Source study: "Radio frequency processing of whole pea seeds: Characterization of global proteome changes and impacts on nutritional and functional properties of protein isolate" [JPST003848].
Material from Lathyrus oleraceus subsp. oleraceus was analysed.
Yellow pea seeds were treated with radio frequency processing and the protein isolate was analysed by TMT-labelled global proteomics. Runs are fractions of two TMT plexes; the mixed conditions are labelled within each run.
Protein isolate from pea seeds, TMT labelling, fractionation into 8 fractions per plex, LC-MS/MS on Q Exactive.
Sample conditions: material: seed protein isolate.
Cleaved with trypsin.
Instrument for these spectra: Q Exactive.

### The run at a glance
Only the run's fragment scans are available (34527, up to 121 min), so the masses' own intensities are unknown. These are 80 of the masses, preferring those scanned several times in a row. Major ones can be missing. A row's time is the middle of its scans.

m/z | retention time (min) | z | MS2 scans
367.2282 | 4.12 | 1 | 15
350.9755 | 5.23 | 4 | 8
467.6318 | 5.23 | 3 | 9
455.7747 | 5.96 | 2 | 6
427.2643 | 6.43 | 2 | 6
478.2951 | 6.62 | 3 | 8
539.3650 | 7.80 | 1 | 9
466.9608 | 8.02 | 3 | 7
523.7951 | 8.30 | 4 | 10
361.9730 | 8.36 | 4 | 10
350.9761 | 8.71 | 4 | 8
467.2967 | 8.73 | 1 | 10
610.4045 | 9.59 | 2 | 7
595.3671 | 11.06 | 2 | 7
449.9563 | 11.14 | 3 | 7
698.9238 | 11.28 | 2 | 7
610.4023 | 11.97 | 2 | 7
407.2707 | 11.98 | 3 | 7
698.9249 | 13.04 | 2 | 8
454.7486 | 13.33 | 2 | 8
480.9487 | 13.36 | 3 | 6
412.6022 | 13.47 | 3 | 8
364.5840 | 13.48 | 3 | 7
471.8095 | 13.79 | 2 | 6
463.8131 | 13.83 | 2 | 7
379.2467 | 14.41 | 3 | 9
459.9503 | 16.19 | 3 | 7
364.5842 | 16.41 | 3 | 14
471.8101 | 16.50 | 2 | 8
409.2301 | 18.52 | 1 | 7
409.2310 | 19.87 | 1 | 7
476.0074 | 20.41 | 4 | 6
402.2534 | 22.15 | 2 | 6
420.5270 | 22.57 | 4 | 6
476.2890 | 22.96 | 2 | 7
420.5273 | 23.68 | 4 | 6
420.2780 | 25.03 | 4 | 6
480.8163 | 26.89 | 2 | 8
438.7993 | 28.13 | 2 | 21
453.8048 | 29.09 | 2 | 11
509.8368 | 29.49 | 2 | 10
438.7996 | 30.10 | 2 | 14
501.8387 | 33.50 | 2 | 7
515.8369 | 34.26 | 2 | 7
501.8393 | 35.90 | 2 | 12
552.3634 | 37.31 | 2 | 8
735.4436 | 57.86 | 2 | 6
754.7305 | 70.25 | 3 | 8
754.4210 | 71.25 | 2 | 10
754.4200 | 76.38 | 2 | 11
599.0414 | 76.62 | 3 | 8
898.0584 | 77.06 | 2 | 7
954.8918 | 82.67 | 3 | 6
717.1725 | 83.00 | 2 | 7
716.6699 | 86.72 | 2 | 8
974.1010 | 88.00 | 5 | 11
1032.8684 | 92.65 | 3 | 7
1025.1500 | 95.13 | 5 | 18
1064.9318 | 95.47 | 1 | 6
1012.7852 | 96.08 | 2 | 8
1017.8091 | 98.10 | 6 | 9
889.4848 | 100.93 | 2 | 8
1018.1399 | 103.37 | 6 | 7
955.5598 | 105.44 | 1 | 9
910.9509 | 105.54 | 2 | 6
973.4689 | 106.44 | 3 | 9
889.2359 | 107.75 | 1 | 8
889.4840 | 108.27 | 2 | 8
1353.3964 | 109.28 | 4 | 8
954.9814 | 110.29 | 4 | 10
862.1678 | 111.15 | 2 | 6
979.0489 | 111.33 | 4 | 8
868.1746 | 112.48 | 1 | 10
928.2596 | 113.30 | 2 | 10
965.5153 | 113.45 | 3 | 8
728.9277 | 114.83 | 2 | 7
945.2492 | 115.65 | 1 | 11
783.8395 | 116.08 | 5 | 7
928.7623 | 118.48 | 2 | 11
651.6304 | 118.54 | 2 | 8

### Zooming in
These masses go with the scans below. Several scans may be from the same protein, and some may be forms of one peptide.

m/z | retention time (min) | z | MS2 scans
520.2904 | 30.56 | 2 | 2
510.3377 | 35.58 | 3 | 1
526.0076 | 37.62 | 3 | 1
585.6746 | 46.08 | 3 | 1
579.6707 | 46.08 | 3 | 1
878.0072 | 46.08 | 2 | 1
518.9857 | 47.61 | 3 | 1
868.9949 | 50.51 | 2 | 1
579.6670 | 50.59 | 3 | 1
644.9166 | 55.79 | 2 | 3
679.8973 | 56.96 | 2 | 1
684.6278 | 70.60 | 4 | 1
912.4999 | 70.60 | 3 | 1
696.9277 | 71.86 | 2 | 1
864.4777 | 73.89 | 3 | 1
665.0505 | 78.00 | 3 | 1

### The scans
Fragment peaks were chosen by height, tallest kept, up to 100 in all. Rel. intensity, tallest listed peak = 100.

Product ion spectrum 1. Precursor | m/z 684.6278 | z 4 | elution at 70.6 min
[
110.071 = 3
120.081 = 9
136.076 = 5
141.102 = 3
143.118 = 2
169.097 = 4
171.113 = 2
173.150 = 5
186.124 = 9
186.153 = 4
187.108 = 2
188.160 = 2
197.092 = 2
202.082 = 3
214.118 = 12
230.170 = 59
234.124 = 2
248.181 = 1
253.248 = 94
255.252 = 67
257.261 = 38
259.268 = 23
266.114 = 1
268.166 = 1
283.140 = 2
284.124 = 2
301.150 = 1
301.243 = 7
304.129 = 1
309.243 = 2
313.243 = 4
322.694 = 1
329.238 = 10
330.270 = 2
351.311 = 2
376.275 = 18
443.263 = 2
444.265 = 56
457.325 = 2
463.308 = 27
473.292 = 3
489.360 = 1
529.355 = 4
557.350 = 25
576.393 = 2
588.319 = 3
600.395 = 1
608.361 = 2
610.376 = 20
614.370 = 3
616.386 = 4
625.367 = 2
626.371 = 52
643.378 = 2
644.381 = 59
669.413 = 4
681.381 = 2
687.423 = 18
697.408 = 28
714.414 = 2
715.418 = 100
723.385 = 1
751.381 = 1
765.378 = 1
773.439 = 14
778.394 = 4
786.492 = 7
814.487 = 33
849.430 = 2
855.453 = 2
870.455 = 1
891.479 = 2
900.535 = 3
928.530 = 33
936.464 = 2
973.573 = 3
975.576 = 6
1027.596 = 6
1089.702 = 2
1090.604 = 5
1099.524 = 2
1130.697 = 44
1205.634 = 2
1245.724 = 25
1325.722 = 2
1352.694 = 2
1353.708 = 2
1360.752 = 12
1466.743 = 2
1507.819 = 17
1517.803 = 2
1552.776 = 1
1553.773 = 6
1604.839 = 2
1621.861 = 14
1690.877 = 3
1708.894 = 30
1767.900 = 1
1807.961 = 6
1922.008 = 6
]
Suggested sequence: (+229.16)-VDISAVNVSNFDDK(+229.16)YFSK(+229.16) (confidence 99%)
Peak annotations:
| m/z | ion |
|---|---|
| 376.275 | y1+ |
| 463.308 | y2+ |
| 610.376 | y3+ |
| 773.439 | y4+ |
| 1130.697 | y5+ |
| 1245.724 | y6+ |
| 1360.752 | y7+ |
| 1507.819 | y8+ |
| 1621.861 | y9+ |
| 1708.894 | y10+ |
| 1807.961 | y11+ |
| 1922.008 | y12+ |
| 329.238 | b1+ |
| 444.265 | b2+ |
| 557.350 | b3+ |
| 644.381 | b4+ |
| 715.418 | b5+ |
| 814.487 | b6+ |
| 928.530 | b7+ |
| 1027.596 | b8+ |
| 1604.839 | y9-NH3+ |
| 1690.877 | y10-H2O+ |
| 626.371 | b4-H2O+ |
| 697.408 | b5-H2O+ |
| 301.243 | a1+ |
| 529.355 | a3+ |
| 616.386 | a4+ |
| 687.423 | a5+ |
| 786.492 | a6+ |
| 900.535 | a7+ |
| 143.118 | int AV-CO |
| 169.097 | int VS-H2O |
| 171.113 | int AV |
| 186.124 | int VN-CO |
| 187.108 | int VS |
| 202.082 | int SN |
| 214.118 | int VN |
| 283.140 | int NVS-H2O |
| 301.150 | int NVS |
| 473.292 | int DK(+229.16) |
| 588.319 | int DDK(+229.16) |
| 751.381 | int DDK(+229.16)Y |
| 120.081 | imm F |
| 136.076 | imm Y |
| 230.170 | tag ion |

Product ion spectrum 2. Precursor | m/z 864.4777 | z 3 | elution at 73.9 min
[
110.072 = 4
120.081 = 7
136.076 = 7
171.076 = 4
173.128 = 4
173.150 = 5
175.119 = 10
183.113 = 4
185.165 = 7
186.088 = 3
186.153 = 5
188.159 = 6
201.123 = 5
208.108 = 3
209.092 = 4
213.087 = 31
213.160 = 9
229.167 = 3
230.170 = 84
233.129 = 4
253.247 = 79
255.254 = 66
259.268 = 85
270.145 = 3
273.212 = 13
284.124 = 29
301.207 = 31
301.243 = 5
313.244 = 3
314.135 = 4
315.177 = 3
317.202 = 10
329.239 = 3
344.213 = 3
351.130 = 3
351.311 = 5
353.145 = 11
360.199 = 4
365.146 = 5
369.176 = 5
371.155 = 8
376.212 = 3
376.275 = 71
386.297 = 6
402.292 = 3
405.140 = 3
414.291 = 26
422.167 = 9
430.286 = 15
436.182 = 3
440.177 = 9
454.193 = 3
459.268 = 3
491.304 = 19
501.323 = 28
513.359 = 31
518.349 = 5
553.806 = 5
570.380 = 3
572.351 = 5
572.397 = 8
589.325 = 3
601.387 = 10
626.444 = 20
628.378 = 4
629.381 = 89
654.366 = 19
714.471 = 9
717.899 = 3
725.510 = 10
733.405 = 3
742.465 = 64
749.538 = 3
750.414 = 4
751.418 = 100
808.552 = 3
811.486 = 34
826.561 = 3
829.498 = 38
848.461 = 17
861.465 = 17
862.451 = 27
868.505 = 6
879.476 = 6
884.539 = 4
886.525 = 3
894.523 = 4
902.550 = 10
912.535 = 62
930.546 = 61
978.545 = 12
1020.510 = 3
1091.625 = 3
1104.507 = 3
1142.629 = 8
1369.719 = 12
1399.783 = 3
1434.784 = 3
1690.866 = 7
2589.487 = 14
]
Suggested sequence: (+229.16)-SIAQISTPDASSLLVQPYDK(+229.16) (confidence 90%)
Peak annotations:
| m/z | ion |
|---|---|
| 376.275 | y1+ |
| 491.304 | y2+ |
| 654.366 | y3+ |
| 751.418 | y4+ |
| 376.212 | y4++ |
| 879.476 | y5+ |
| 978.545 | y6+ |
| 1091.625 | y7+ |
| 317.202 | b1+ |
| 430.286 | b2+ |
| 501.323 | b3+ |
| 629.381 | b4+ |
| 742.465 | b5+ |
| 829.498 | b6+ |
| 930.546 | b7+ |
| 1142.629 | b9+ |
| 733.405 | y4-H2O+ |
| 861.465 | y5-H2O+ |
| 862.451 | y5-NH3+ |
| 811.486 | b6-H2O+ |
| 912.535 | b7-H2O+ |
| 1369.719 | b12-H2O+ |
| 402.292 | a2+ |
| 601.387 | a4+ |
| 714.471 | a5+ |
| 902.550 | a7+ |
| 173.128 | int IS-CO |
| 183.113 | int IS-H2O |
| 185.165 | int LV-CO |
| 201.123 | int IS |
| 213.087 | int PD |
| 213.160 | int LV |
| 284.124 | int PDA |
| 314.135 | int TPD |
| 371.155 | int PDAS |
| 136.076 | imm Y |
| 230.170 | tag ion |

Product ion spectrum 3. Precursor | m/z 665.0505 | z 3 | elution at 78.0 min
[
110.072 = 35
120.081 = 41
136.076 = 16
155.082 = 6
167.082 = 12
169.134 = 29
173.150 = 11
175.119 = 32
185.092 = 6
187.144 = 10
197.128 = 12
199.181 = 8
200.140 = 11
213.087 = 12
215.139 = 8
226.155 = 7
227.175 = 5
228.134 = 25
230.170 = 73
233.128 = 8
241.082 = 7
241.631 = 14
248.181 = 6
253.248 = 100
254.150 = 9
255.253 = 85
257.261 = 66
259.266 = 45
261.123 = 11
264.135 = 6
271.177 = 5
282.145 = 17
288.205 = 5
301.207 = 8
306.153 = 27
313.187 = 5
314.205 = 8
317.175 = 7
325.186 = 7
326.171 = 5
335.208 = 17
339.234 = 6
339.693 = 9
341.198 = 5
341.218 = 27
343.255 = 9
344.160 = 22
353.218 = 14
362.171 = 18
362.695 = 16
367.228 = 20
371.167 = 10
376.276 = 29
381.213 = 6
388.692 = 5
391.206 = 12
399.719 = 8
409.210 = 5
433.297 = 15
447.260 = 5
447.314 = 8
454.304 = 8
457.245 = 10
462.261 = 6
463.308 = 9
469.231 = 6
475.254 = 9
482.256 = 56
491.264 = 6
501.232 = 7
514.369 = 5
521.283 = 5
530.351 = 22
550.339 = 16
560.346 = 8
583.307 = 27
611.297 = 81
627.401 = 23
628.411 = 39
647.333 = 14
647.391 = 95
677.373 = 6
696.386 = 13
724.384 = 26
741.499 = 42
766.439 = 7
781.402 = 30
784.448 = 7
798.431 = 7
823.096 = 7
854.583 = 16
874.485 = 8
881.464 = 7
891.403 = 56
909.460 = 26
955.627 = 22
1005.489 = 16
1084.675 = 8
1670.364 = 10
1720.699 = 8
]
Suggested sequence: (+229.16)-HDELGQETLLNLLLR (confidence 99%)
Peak annotations:
| m/z | ion |
|---|---|
| 175.119 | y1+ |
| 288.205 | y2+ |
| 514.369 | y4+ |
| 628.411 | y5+ |
| 741.499 | y6+ |
| 854.583 | y7+ |
| 955.627 | y8+ |
| 1084.675 | y9+ |
| 367.228 | b1+ |
| 482.256 | b2+ |
| 241.631 | b2++ |
| 611.297 | b3+ |
| 306.153 | b3++ |
| 724.384 | b4+ |
| 362.695 | b4++ |
| 781.402 | b5+ |
| 391.206 | b5++ |
| 909.460 | b6+ |
| 271.177 | y2-NH3+ |
| 339.234 | a1+ |
| 583.307 | a3+ |
| 696.386 | a4+ |
| 881.464 | a6+ |
| 341.218 | int LLN |
| 454.304 | int LLNL |
| 110.072 | imm H |
| 230.170 | tag ion |

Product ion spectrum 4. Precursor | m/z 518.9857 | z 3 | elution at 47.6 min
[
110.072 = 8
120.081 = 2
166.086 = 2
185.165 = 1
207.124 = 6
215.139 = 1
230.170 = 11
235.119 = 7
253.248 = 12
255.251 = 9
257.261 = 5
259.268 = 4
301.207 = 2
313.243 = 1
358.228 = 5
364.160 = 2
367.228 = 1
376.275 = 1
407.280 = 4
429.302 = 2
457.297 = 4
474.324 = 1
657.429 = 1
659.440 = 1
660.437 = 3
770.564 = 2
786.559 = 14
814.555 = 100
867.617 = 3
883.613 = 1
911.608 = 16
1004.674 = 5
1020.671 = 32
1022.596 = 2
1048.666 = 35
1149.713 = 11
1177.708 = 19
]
Suggested sequence: (+229.16)-AGVK(+229.16)PHELVF (confidence 99%)
Peak annotations:
| m/z | ion |
|---|---|
| 166.086 | y1+ |
| 301.207 | b1+ |
| 358.228 | b2+ |
| 457.297 | b3+ |
| 814.555 | b4+ |
| 911.608 | b5+ |
| 1048.666 | b6+ |
| 1177.708 | b7+ |
| 429.302 | a3+ |
| 786.559 | a4+ |
| 883.613 | a5+ |
| 1020.671 | a6+ |
| 1149.713 | a7+ |
| 207.124 | int PH-CO |
| 235.119 | int PH |
| 364.160 | int PHE |
| 110.072 | imm H |
| 120.081 | imm F |
| 230.170 | tag ion |

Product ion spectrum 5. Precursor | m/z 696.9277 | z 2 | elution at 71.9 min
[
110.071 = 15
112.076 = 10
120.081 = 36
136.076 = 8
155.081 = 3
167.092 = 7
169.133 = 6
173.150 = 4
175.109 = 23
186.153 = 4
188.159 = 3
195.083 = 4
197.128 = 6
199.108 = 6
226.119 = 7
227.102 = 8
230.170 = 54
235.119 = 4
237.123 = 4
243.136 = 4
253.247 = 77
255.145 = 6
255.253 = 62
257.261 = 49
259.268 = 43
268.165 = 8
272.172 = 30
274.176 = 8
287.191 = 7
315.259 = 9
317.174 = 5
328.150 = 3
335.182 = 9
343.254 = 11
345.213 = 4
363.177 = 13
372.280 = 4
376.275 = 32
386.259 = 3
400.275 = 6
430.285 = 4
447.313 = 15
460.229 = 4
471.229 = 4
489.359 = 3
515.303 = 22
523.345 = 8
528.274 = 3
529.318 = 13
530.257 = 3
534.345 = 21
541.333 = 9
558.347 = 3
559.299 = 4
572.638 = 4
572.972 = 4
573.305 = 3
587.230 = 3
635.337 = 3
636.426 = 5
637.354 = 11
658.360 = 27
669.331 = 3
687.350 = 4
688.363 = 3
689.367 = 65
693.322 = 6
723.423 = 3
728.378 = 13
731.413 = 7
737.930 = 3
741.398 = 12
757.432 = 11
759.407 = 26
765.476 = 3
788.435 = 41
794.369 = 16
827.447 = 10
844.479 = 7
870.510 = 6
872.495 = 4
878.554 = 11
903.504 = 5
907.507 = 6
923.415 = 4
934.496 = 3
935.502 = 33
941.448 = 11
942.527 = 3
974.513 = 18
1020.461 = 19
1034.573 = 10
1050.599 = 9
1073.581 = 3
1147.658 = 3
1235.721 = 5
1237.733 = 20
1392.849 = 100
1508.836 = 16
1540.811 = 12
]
Suggested sequence: (+229.16)-IGDLELFK(+229.16) (confidence 90%)
Peak annotations:
| m/z | ion |
|---|---|
| 376.275 | y1+ |
| 523.345 | y2+ |
| 636.426 | y3+ |
| 765.476 | y4+ |
| 878.554 | y5+ |
| 1050.599 | y7+ |
| 343.254 | b1+ |
| 400.275 | b2+ |
| 515.303 | b3+ |
| 757.432 | b5+ |
| 870.510 | b6+ |
| 315.259 | a1+ |
| 372.280 | a2+ |
| 1392.849 | parent+ |
| 120.081 | imm F |
| 230.170 | tag ion |

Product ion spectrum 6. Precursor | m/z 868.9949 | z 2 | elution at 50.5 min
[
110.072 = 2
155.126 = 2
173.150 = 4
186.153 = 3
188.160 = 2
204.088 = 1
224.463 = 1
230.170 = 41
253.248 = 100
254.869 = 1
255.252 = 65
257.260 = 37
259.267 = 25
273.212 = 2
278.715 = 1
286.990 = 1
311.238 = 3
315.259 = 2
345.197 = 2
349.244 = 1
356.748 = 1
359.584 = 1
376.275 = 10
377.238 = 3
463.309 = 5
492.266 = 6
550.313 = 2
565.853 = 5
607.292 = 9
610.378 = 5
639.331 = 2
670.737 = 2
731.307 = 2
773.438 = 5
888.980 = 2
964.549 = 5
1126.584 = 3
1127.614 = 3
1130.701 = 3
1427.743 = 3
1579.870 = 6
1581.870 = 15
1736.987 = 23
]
Against scan 1, this peptide measures about 998.51 Da lighter. The peaks in common include that scan's y1+, y2+, y3+, y4+ and y5+.
Suggested sequence: (+229.16)-FDDK(+229.16)YFSK(+229.16) (confidence 90%)
Peak annotations:
| m/z | ion |
|---|---|
| 376.275 | y1+ |
| 463.309 | y2+ |
| 610.378 | y3+ |
| 773.438 | y4+ |
| 1130.701 | y5+ |
| 565.853 | y5++ |
| 377.238 | b1+ |
| 492.266 | b2+ |
| 607.292 | b3+ |
| 964.549 | b4+ |
| 1127.614 | b5+ |
| 349.244 | a1+ |
| 1736.987 | parent+ |
| 230.170 | tag ion |

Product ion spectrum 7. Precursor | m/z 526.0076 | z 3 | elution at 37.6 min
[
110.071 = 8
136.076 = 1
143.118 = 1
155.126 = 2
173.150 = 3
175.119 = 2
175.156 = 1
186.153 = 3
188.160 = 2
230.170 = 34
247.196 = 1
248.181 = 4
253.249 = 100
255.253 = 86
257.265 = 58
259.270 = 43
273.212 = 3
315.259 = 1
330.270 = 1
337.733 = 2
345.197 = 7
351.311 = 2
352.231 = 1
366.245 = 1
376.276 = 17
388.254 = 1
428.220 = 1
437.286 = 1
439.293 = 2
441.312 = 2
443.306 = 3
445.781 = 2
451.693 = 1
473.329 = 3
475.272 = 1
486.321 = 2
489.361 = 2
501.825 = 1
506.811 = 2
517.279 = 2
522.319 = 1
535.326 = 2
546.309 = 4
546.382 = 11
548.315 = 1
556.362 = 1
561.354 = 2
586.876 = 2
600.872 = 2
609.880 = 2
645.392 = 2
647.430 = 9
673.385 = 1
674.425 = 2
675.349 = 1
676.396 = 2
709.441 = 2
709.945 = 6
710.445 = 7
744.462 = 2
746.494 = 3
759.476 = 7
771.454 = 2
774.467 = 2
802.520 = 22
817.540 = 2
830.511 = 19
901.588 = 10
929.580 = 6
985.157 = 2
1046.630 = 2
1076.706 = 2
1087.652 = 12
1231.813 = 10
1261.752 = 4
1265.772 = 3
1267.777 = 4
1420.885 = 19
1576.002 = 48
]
Suggested sequence: (+229.16)-DK(+229.16)GAVTGIK(+229.16) (confidence 99%)
Peak annotations:
| m/z | ion |
|---|---|
| 376.276 | y1+ |
| 489.361 | y2+ |
| 546.382 | y3+ |
| 647.430 | y4+ |
| 746.494 | y5+ |
| 817.540 | y6+ |
| 1231.813 | y8+ |
| 345.197 | b1+ |
| 759.476 | b3+ |
| 830.511 | b4+ |
| 929.580 | b5+ |
| 1087.652 | b7+ |
| 600.872 | b8++ |
| 506.811 | b6-H2O++ |
| 535.326 | b7-H2O++ |
| 802.520 | a4+ |
| 901.588 | a5+ |
| 1576.002 | parent+ |
| 230.170 | tag ion |

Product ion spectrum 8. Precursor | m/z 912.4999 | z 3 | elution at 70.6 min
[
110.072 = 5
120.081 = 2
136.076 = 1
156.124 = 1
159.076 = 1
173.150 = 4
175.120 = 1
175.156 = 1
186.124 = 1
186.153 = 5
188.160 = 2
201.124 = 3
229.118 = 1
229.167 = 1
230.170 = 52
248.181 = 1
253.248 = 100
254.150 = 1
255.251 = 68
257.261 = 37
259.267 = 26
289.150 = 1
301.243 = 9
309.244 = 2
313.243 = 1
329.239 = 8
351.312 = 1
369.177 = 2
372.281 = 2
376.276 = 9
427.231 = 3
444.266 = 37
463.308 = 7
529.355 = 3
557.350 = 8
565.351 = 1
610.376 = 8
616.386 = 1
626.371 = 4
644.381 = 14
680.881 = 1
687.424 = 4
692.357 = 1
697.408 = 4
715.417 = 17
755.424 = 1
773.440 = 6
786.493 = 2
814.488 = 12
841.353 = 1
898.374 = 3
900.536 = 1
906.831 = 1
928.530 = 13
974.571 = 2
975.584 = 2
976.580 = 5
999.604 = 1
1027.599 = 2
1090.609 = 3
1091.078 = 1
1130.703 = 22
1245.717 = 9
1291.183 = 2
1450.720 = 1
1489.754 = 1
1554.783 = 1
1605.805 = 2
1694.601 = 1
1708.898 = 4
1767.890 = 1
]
Same neutral mass as scan 1, in a different charge state and at about the same time. Shared peaks include that scan's b8+, y1+, y2+, y3+, y4+, y5+, y6+ and y10+.
Suggested sequence: (+229.16)-VDISAVNVSNFDDK(+229.16)YFSK(+229.16) (confidence 99%)
Peak annotations:
| m/z | ion |
|---|---|
| 376.276 | y1+ |
| 463.308 | y2+ |
| 610.376 | y3+ |
| 773.440 | y4+ |
| 1130.703 | y5+ |
| 1245.717 | y6+ |
| 680.881 | y7++ |
| 1708.898 | y10+ |
| 329.239 | b1+ |
| 444.266 | b2+ |
| 557.350 | b3+ |
| 644.381 | b4+ |
| 715.417 | b5+ |
| 814.488 | b6+ |
| 928.530 | b7+ |
| 1027.599 | b8+ |
| 1605.805 | b13+ |
| 755.424 | y4-H2O+ |
| 626.371 | b4-H2O+ |
| 697.408 | b5-H2O+ |
| 301.243 | a1+ |
| 529.355 | a3+ |
| 616.386 | a4+ |
| 687.424 | a5+ |
| 786.493 | a6+ |
| 900.536 | a7+ |
| 999.604 | a8+ |
| 906.831 | parent-NH3+++ |
| 120.081 | imm F |
| 136.076 | imm Y |
| 230.170 | tag ion |

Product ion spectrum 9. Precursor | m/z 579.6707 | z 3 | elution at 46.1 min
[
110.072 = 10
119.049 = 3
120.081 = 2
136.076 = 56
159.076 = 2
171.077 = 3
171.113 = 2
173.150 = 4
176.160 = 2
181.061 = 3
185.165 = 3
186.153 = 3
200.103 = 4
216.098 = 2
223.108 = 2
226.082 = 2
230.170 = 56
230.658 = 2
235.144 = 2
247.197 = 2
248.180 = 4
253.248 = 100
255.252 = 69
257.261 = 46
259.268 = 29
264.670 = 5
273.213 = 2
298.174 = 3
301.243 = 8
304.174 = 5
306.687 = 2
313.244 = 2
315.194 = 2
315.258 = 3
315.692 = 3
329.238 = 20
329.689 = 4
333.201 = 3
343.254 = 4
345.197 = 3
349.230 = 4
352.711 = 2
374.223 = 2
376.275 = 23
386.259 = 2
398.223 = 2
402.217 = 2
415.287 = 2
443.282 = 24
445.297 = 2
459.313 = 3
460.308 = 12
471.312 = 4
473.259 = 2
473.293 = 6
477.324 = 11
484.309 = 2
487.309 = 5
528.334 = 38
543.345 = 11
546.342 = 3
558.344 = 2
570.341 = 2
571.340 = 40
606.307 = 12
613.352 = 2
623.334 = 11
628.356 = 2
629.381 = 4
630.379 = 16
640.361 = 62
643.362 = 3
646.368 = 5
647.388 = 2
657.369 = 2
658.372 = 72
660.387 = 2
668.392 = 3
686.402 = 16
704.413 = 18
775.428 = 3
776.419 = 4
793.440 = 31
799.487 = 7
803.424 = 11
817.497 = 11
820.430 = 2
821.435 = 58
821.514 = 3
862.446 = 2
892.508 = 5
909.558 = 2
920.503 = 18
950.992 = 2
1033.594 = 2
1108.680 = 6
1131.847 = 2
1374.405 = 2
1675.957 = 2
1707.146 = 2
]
Suggested sequence: (+229.16)-VNQSYVIGTS(-18.01)TK(+229.16) (confidence 65%); else (+229.16)-VNQSYVIGT(-18.01)STK(+229.16) (confidence 20%)
Localization is not certain.
Peak annotations, taking the likeliest candidate:
| m/z | ion |
|---|---|
| 376.275 | y1+ |
| 477.324 | y2+ |
| 546.342 | y3+ |
| 647.388 | y4+ |
| 704.413 | y5+ |
| 352.711 | y5++ |
| 817.497 | y6+ |
| 329.238 | b1+ |
| 443.282 | b2+ |
| 571.340 | b3+ |
| 658.372 | b4+ |
| 821.435 | b5+ |
| 920.503 | b6+ |
| 1033.594 | b7+ |
| 459.313 | y2-H2O+ |
| 528.334 | y3-H2O+ |
| 264.670 | y3-H2O++ |
| 629.381 | y4-H2O+ |
| 315.194 | y4-H2O++ |
| 686.402 | y5-H2O+ |
| 799.487 | y6-H2O+ |
| 640.361 | b4-H2O+ |
| 803.424 | b5-H2O+ |
| 301.243 | a1+ |
| 415.287 | a2+ |
| 543.345 | a3+ |
| 630.379 | a4+ |
| 793.440 | a5+ |
| 892.508 | a6+ |
| 159.076 | int GT |
| 171.077 | int TS(-18.01) |
| 171.113 | int IG |
| 216.098 | int QS |
| 136.076 | imm Y |
| 230.170 | tag ion |

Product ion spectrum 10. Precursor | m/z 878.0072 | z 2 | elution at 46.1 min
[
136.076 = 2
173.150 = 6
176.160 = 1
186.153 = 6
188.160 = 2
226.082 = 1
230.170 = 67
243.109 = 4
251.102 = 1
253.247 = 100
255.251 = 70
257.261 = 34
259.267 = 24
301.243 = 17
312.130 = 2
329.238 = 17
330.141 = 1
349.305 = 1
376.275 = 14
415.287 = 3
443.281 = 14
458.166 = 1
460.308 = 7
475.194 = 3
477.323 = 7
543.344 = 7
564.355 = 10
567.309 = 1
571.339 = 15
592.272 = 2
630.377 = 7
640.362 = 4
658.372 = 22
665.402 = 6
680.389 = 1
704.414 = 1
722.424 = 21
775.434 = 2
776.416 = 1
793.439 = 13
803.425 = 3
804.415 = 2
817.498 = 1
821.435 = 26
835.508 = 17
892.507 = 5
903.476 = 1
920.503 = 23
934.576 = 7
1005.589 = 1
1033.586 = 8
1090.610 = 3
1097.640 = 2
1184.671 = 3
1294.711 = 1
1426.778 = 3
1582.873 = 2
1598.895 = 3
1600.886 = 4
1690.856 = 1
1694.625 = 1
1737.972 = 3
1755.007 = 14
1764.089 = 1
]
Suggested sequence: (+229.16)-VNQSYVIGTSTK(+229.16) (confidence 99%)
Peak annotations:
| m/z | ion |
|---|---|
| 376.275 | y1+ |
| 477.323 | y2+ |
| 564.355 | y3+ |
| 665.402 | y4+ |
| 722.424 | y5+ |
| 835.508 | y6+ |
| 934.576 | y7+ |
| 1097.640 | y8+ |
| 1184.671 | y9+ |
| 1426.778 | y11+ |
| 329.238 | b1+ |
| 443.281 | b2+ |
| 571.339 | b3+ |
| 658.372 | b4+ |
| 821.435 | b5+ |
| 920.503 | b6+ |
| 1033.586 | b7+ |
| 1090.610 | b8+ |
| 704.414 | y5-H2O+ |
| 817.498 | y6-H2O+ |
| 1294.711 | y10-H2O+ |
| 640.362 | b4-H2O+ |
| 803.425 | b5-H2O+ |
| 804.415 | b5-NH3+ |
| 903.476 | b6-NH3+ |
| 301.243 | a1+ |
| 415.287 | a2+ |
| 543.344 | a3+ |
| 630.377 | a4+ |
| 793.439 | a5+ |
| 892.507 | a6+ |
| 1005.589 | a7+ |
| 1755.007 | parent+ |
| 312.130 | int NQS-H2O |
| 330.141 | int NQS |
| 136.076 | imm Y |
| 230.170 | tag ion |

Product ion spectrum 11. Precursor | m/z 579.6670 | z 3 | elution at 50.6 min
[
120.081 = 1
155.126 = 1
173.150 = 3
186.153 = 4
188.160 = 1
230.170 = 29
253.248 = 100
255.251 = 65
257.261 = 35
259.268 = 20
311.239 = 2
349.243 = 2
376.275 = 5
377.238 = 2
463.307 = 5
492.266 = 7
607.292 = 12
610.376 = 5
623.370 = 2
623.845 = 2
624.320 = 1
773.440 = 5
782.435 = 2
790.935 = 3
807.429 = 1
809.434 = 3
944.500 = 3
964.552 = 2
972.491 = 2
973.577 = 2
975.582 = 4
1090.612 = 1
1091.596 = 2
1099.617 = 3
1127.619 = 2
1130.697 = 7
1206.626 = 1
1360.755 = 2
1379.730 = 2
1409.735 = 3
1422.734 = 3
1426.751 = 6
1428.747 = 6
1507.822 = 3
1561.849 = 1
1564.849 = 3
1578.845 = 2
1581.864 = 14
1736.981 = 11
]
The same neutral mass as scan 6, at another charge and at about the same time. Shared peaks include scan 6's b3+, b4+, b5+, y1+, y2+, y3+, y4+ and y5+.
Suggested sequence: (+229.16)-FDDK(+229.16)YFSK(+229.16) (confidence 90%)
Peak annotations:
| m/z | ion |
|---|---|
| 376.275 | y1+ |
| 463.307 | y2+ |
| 610.376 | y3+ |
| 773.440 | y4+ |
| 1130.697 | y5+ |
| 623.370 | y6++ |
| 1360.755 | y7+ |
| 377.238 | b1+ |
| 492.266 | b2+ |
| 607.292 | b3+ |
| 964.552 | b4+ |
| 1127.619 | b5+ |
| 349.243 | a1+ |
| 1099.617 | a5+ |
| 1736.981 | parent+ |
| 120.081 | imm F |
| 230.170 | tag ion |

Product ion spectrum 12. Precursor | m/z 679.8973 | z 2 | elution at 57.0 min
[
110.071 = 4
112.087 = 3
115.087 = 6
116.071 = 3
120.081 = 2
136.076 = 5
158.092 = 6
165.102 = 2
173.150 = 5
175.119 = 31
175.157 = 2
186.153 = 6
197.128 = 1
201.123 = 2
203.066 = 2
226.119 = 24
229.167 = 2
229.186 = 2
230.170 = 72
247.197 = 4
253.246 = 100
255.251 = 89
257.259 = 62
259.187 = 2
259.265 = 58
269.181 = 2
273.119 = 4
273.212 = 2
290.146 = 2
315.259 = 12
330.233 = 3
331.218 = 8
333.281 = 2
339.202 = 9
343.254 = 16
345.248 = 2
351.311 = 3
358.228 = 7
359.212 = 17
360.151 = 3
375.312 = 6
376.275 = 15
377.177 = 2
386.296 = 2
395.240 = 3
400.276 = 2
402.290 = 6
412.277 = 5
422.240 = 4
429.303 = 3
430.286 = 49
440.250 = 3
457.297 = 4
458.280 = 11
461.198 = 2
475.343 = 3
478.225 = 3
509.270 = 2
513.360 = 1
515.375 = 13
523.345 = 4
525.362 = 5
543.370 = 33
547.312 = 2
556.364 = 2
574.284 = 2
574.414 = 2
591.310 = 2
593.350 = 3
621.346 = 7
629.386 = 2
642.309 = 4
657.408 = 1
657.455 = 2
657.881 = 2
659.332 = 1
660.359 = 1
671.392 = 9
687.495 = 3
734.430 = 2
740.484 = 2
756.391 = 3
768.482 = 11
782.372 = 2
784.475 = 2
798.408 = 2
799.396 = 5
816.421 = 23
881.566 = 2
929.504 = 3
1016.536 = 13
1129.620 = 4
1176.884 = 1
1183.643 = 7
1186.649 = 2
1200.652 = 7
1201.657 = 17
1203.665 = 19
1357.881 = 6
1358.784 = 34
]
Suggested sequence: (+229.16)-LSIPQLTSDR (confidence 99%)
Peak annotations:
| m/z | ion |
|---|---|
| 175.119 | y1+ |
| 290.146 | y2+ |
| 377.177 | y3+ |
| 478.225 | y4+ |
| 591.310 | y5+ |
| 816.421 | y7+ |
| 929.504 | y8+ |
| 1016.536 | y9+ |
| 343.254 | b1+ |
| 430.286 | b2+ |
| 543.370 | b3+ |
| 768.482 | b5+ |
| 881.566 | b6+ |
| 158.092 | y1-NH3+ |
| 273.119 | y2-NH3+ |
| 360.151 | y3-NH3+ |
| 461.198 | y4-NH3+ |
| 574.284 | y5-NH3+ |
| 798.408 | y7-H2O+ |
| 799.396 | y7-NH3+ |
| 412.277 | b2-H2O+ |
| 525.362 | b3-H2O+ |
| 315.259 | a1+ |
| 402.290 | a2+ |
| 515.375 | a3+ |
| 740.484 | a5+ |
| 1358.784 | parent+ |
| 339.202 | int IPQ |
| 440.250 | int PQLT |
| 642.309 | int PQLTSD |
| 112.087 | imm R-NH3 |
| 230.170 | tag ion |

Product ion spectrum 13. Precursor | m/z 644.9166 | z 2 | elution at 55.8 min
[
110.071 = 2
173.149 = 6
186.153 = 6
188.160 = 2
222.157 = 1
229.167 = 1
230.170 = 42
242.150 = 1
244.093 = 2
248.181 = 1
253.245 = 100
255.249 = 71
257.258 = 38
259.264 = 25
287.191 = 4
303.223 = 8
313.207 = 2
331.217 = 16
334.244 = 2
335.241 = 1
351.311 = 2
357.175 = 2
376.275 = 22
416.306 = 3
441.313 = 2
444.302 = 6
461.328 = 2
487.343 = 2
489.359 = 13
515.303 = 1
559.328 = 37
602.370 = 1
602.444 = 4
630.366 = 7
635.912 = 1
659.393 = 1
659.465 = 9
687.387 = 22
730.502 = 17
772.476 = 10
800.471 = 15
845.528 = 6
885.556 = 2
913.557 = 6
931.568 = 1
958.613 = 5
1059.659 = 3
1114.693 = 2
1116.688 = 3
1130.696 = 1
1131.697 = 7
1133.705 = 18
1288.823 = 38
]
Suggested sequence: (+229.16)-TLDAGLLK(+229.16) (confidence 99%)
Peak annotations:
| m/z | ion |
|---|---|
| 376.275 | y1+ |
| 489.359 | y2+ |
| 602.444 | y3+ |
| 659.465 | y4+ |
| 730.502 | y5+ |
| 845.528 | y6+ |
| 958.613 | y7+ |
| 331.217 | b1+ |
| 444.302 | b2+ |
| 559.328 | b3+ |
| 630.366 | b4+ |
| 687.387 | b5+ |
| 800.471 | b6+ |
| 913.557 | b7+ |
| 303.223 | a1+ |
| 416.306 | a2+ |
| 602.370 | a4+ |
| 659.393 | a5+ |
| 772.476 | a6+ |
| 885.556 | a7+ |
| 635.912 | parent-H2O++ |
| 1288.823 | parent+ |
| 242.150 | int AGL |
| 244.093 | int DAG |
| 357.175 | int LDAG |
| 230.170 | tag ion |

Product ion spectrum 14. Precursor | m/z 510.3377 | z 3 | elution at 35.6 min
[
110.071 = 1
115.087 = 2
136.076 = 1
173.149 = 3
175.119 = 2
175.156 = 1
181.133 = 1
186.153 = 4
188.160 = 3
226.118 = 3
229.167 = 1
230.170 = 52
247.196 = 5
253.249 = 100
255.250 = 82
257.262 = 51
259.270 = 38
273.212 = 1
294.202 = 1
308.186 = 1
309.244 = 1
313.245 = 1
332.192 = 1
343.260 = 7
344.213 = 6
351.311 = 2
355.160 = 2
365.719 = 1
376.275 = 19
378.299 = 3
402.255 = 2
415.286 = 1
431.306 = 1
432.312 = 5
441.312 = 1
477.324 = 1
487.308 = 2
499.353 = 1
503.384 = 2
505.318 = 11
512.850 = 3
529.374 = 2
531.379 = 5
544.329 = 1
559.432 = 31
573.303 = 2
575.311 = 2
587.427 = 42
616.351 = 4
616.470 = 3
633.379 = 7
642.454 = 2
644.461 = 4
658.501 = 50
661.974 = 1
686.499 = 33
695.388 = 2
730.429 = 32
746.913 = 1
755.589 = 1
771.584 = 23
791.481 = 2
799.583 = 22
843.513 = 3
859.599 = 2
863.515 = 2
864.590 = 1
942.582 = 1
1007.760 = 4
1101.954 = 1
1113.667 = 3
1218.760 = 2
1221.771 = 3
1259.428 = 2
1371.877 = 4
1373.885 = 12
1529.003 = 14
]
Suggested sequence: (+229.16)-K(+229.16)VLPQEK(+229.16) (confidence 99%)
Peak annotations:
| m/z | ion |
|---|---|
| 376.275 | y1+ |
| 505.318 | y2+ |
| 633.379 | y3+ |
| 730.429 | y4+ |
| 365.719 | y4++ |
| 843.513 | y5+ |
| 942.582 | y6+ |
| 587.427 | b1+ |
| 686.499 | b2+ |
| 799.583 | b3+ |
| 512.850 | b5++ |
| 487.308 | y2-H2O+ |
| 616.351 | y3-NH3+ |
| 308.186 | y3-H2O++ |
| 559.432 | a1+ |
| 658.501 | a2+ |
| 771.584 | a3+ |
| 1529.003 | parent+ |
| 355.160 | int PQE |
| 230.170 | tag ion |

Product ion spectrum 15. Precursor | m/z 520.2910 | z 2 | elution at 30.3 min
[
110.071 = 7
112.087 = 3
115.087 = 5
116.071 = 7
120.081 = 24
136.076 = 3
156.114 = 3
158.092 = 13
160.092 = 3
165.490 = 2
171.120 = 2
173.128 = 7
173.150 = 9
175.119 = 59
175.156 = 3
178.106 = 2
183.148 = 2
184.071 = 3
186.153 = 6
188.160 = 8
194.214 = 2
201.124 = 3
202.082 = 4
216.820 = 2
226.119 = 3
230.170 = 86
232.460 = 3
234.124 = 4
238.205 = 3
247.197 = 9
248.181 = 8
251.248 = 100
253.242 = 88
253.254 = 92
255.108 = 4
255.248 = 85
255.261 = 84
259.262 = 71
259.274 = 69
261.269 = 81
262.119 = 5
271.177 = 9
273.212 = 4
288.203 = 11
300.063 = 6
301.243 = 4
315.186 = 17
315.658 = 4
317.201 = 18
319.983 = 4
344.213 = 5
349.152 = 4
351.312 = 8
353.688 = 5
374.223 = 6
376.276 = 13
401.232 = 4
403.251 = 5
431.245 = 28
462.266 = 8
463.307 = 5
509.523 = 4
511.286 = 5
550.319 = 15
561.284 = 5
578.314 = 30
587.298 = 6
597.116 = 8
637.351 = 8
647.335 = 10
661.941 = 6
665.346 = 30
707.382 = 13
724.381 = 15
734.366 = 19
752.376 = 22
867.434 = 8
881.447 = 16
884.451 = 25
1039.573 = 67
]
Suggested sequence: (+229.16)-SNFSSIR (confidence 98%)
Peak annotations:
| m/z | ion |
|---|---|
| 175.119 | y1+ |
| 288.203 | y2+ |
| 462.266 | y4+ |
| 317.201 | b1+ |
| 431.245 | b2+ |
| 578.314 | b3+ |
| 665.346 | b4+ |
| 752.376 | b5+ |
| 158.092 | y1-NH3+ |
| 271.177 | y2-NH3+ |
| 561.284 | b3-NH3+ |
| 647.335 | b4-H2O+ |
| 734.366 | b5-H2O+ |
| 403.251 | a2+ |
| 550.319 | a3+ |
| 637.351 | a4+ |
| 724.381 | a5+ |
| 511.286 | parent-H2O++ |
| 1039.573 | parent+ |
| 349.152 | int NFS |
| 112.087 | imm R-NH3 |
| 120.081 | imm F |
| 230.170 | tag ion |

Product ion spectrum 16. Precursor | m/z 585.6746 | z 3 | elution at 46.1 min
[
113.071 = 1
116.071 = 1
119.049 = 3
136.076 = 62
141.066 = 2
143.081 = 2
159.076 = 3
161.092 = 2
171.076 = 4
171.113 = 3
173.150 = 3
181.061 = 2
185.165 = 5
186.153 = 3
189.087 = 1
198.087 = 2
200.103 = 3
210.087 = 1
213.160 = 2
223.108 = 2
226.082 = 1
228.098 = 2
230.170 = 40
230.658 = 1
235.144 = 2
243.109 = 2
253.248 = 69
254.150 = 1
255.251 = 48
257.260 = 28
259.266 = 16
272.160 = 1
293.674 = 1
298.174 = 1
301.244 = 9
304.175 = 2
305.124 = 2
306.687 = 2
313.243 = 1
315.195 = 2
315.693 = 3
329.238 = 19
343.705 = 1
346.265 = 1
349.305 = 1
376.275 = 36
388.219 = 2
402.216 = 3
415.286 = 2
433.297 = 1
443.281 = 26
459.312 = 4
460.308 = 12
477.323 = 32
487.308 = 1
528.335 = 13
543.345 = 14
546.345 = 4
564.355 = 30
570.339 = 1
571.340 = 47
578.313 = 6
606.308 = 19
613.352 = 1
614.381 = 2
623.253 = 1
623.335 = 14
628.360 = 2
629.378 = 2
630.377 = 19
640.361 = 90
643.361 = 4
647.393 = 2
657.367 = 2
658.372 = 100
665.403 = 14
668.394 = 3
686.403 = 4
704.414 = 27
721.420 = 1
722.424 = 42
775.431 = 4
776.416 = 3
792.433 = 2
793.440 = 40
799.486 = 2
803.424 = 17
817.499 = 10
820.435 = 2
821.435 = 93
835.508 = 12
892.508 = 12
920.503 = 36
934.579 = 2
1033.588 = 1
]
Same neutral mass as scan 10, at another charge and at about the same time. Shared peaks include that scan's b7+, y1+, y2+, y3+, y4+, y5+, y6+ and y7+.
Suggested sequence: (+229.16)-VNQSYVIGTSTK(+229.16) (confidence 99%)
Peak annotations:
| m/z | ion |
|---|---|
| 376.275 | y1+ |
| 477.323 | y2+ |
| 564.355 | y3+ |
| 665.403 | y4+ |
| 722.424 | y5+ |
| 835.508 | y6+ |
| 934.579 | y7+ |
| 329.238 | b1+ |
| 443.281 | b2+ |
| 571.340 | b3+ |
| 658.372 | b4+ |
| 821.435 | b5+ |
| 920.503 | b6+ |
| 1033.588 | b7+ |
| 459.312 | y2-H2O+ |
| 546.345 | y3-H2O+ |
| 647.393 | y4-H2O+ |
| 704.414 | y5-H2O+ |
| 817.499 | y6-H2O+ |
| 640.361 | b4-H2O+ |
| 803.424 | b5-H2O+ |
| 301.244 | a1+ |
| 415.286 | a2+ |
| 543.345 | a3+ |
| 630.377 | a4+ |
| 793.440 | a5+ |
| 892.508 | a6+ |
| 141.066 | int GT-H2O |
| 159.076 | int GT |
| 161.092 | int TS-CO |
| 171.076 | int TS-H2O |
| 171.113 | int IG |
| 185.165 | int VI-CO |
| 189.087 | int TS |
| 213.160 | int VI |
| 243.109 | int NQ |
| 254.150 | int IGT-H2O |
| 272.160 | int IGT |
| 136.076 | imm Y |
| 230.170 | tag ion |

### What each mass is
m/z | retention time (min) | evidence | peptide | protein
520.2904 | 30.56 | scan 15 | (+229.16)-SNFSSIR | Ribosome-recycling factor, chloroplastic (A0A9D4W348)
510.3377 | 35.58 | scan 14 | (+229.16)-K(+229.16)VLPQEK(+229.16) | a variant or close relative of 60S ribosomal protein L6 (A0A9D4WR70)
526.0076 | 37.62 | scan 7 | (+229.16)-DK(+229.16)GAVTGIK(+229.16) | Cysteine protease rd19d (A0A9D5A9N9)
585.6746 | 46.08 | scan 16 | (+229.16)-VNQSYVIGTSTK(+229.16) | 60S ribosomal protein L6 (A0A9D4WR70)
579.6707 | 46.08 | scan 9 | (+229.16)-VNQSYVIGTS(-18.01)TK(+229.16) (site uncertain) | 60S ribosomal protein L6 (A0A9D4WR70)
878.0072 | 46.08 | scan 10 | (+229.16)-VNQSYVIGTSTK(+229.16) | 60S ribosomal protein L6 (A0A9D4WR70)
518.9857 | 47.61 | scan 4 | (+229.16)-AGVK(+229.16)PHELVF | 60S ribosomal protein L6 (A0A9D4WR70)
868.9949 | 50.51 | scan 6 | (+229.16)-FDDK(+229.16)YFSK(+229.16) | 60S ribosomal protein L6 (A0A9D4WR70)
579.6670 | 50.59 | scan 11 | (+229.16)-FDDK(+229.16)YFSK(+229.16) | 60S ribosomal protein L6 (A0A9D4WR70)
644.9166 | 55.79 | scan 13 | (+229.16)-TLDAGLLK(+229.16) | 60S ribosomal protein L6 (A0A9D4WR70)
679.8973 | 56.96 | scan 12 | (+229.16)-LSIPQLTSDR | Ribosome-recycling factor, chloroplastic (A0A9D4W348)
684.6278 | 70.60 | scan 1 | (+229.16)-VDISAVNVSNFDDK(+229.16)YFSK(+229.16) | a variant or close relative of 60S ribosomal protein L6 (A0A9D4WR70)
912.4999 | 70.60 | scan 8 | (+229.16)-VDISAVNVSNFDDK(+229.16)YFSK(+229.16) | a variant or close relative of 60S ribosomal protein L6 (A0A9D4WR70)
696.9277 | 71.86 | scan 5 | (+229.16)-IGDLELFK(+229.16) | PCI domain-containing protein (A0A9D5A9A8)
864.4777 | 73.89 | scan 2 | (+229.16)-SIAQISTPDASSLLVQPYDK(+229.16) | Ribosome-recycling factor, chloroplastic (A0A9D4W348)
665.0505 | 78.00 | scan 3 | (+229.16)-HDELGQETLLNLLLR | PCI domain-containing protein (A0A9D5A9A8)

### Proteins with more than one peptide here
- Scans 1, 4, 6, 8, 9, 10, 11, 13, 14 and 16: 6 peptides of 60S ribosomal protein L6 (KIW84_052090, A0A9D4WR70) or of its close relatives.
- Scans 2, 12 and 15: 3 peptides of Ribosome-recycling factor, chloroplastic (KIW84_061683, A0A9D4W348). These scans cover residues 104-110, 135-154 and 182-191 of its 267 residues.
- Scans 3 and 5: 2 peptides of PCI domain-containing protein (KIW84_050394, A0A9D5A9A8). These scans cover residues 196-210 and 322-329 of its 488 residues.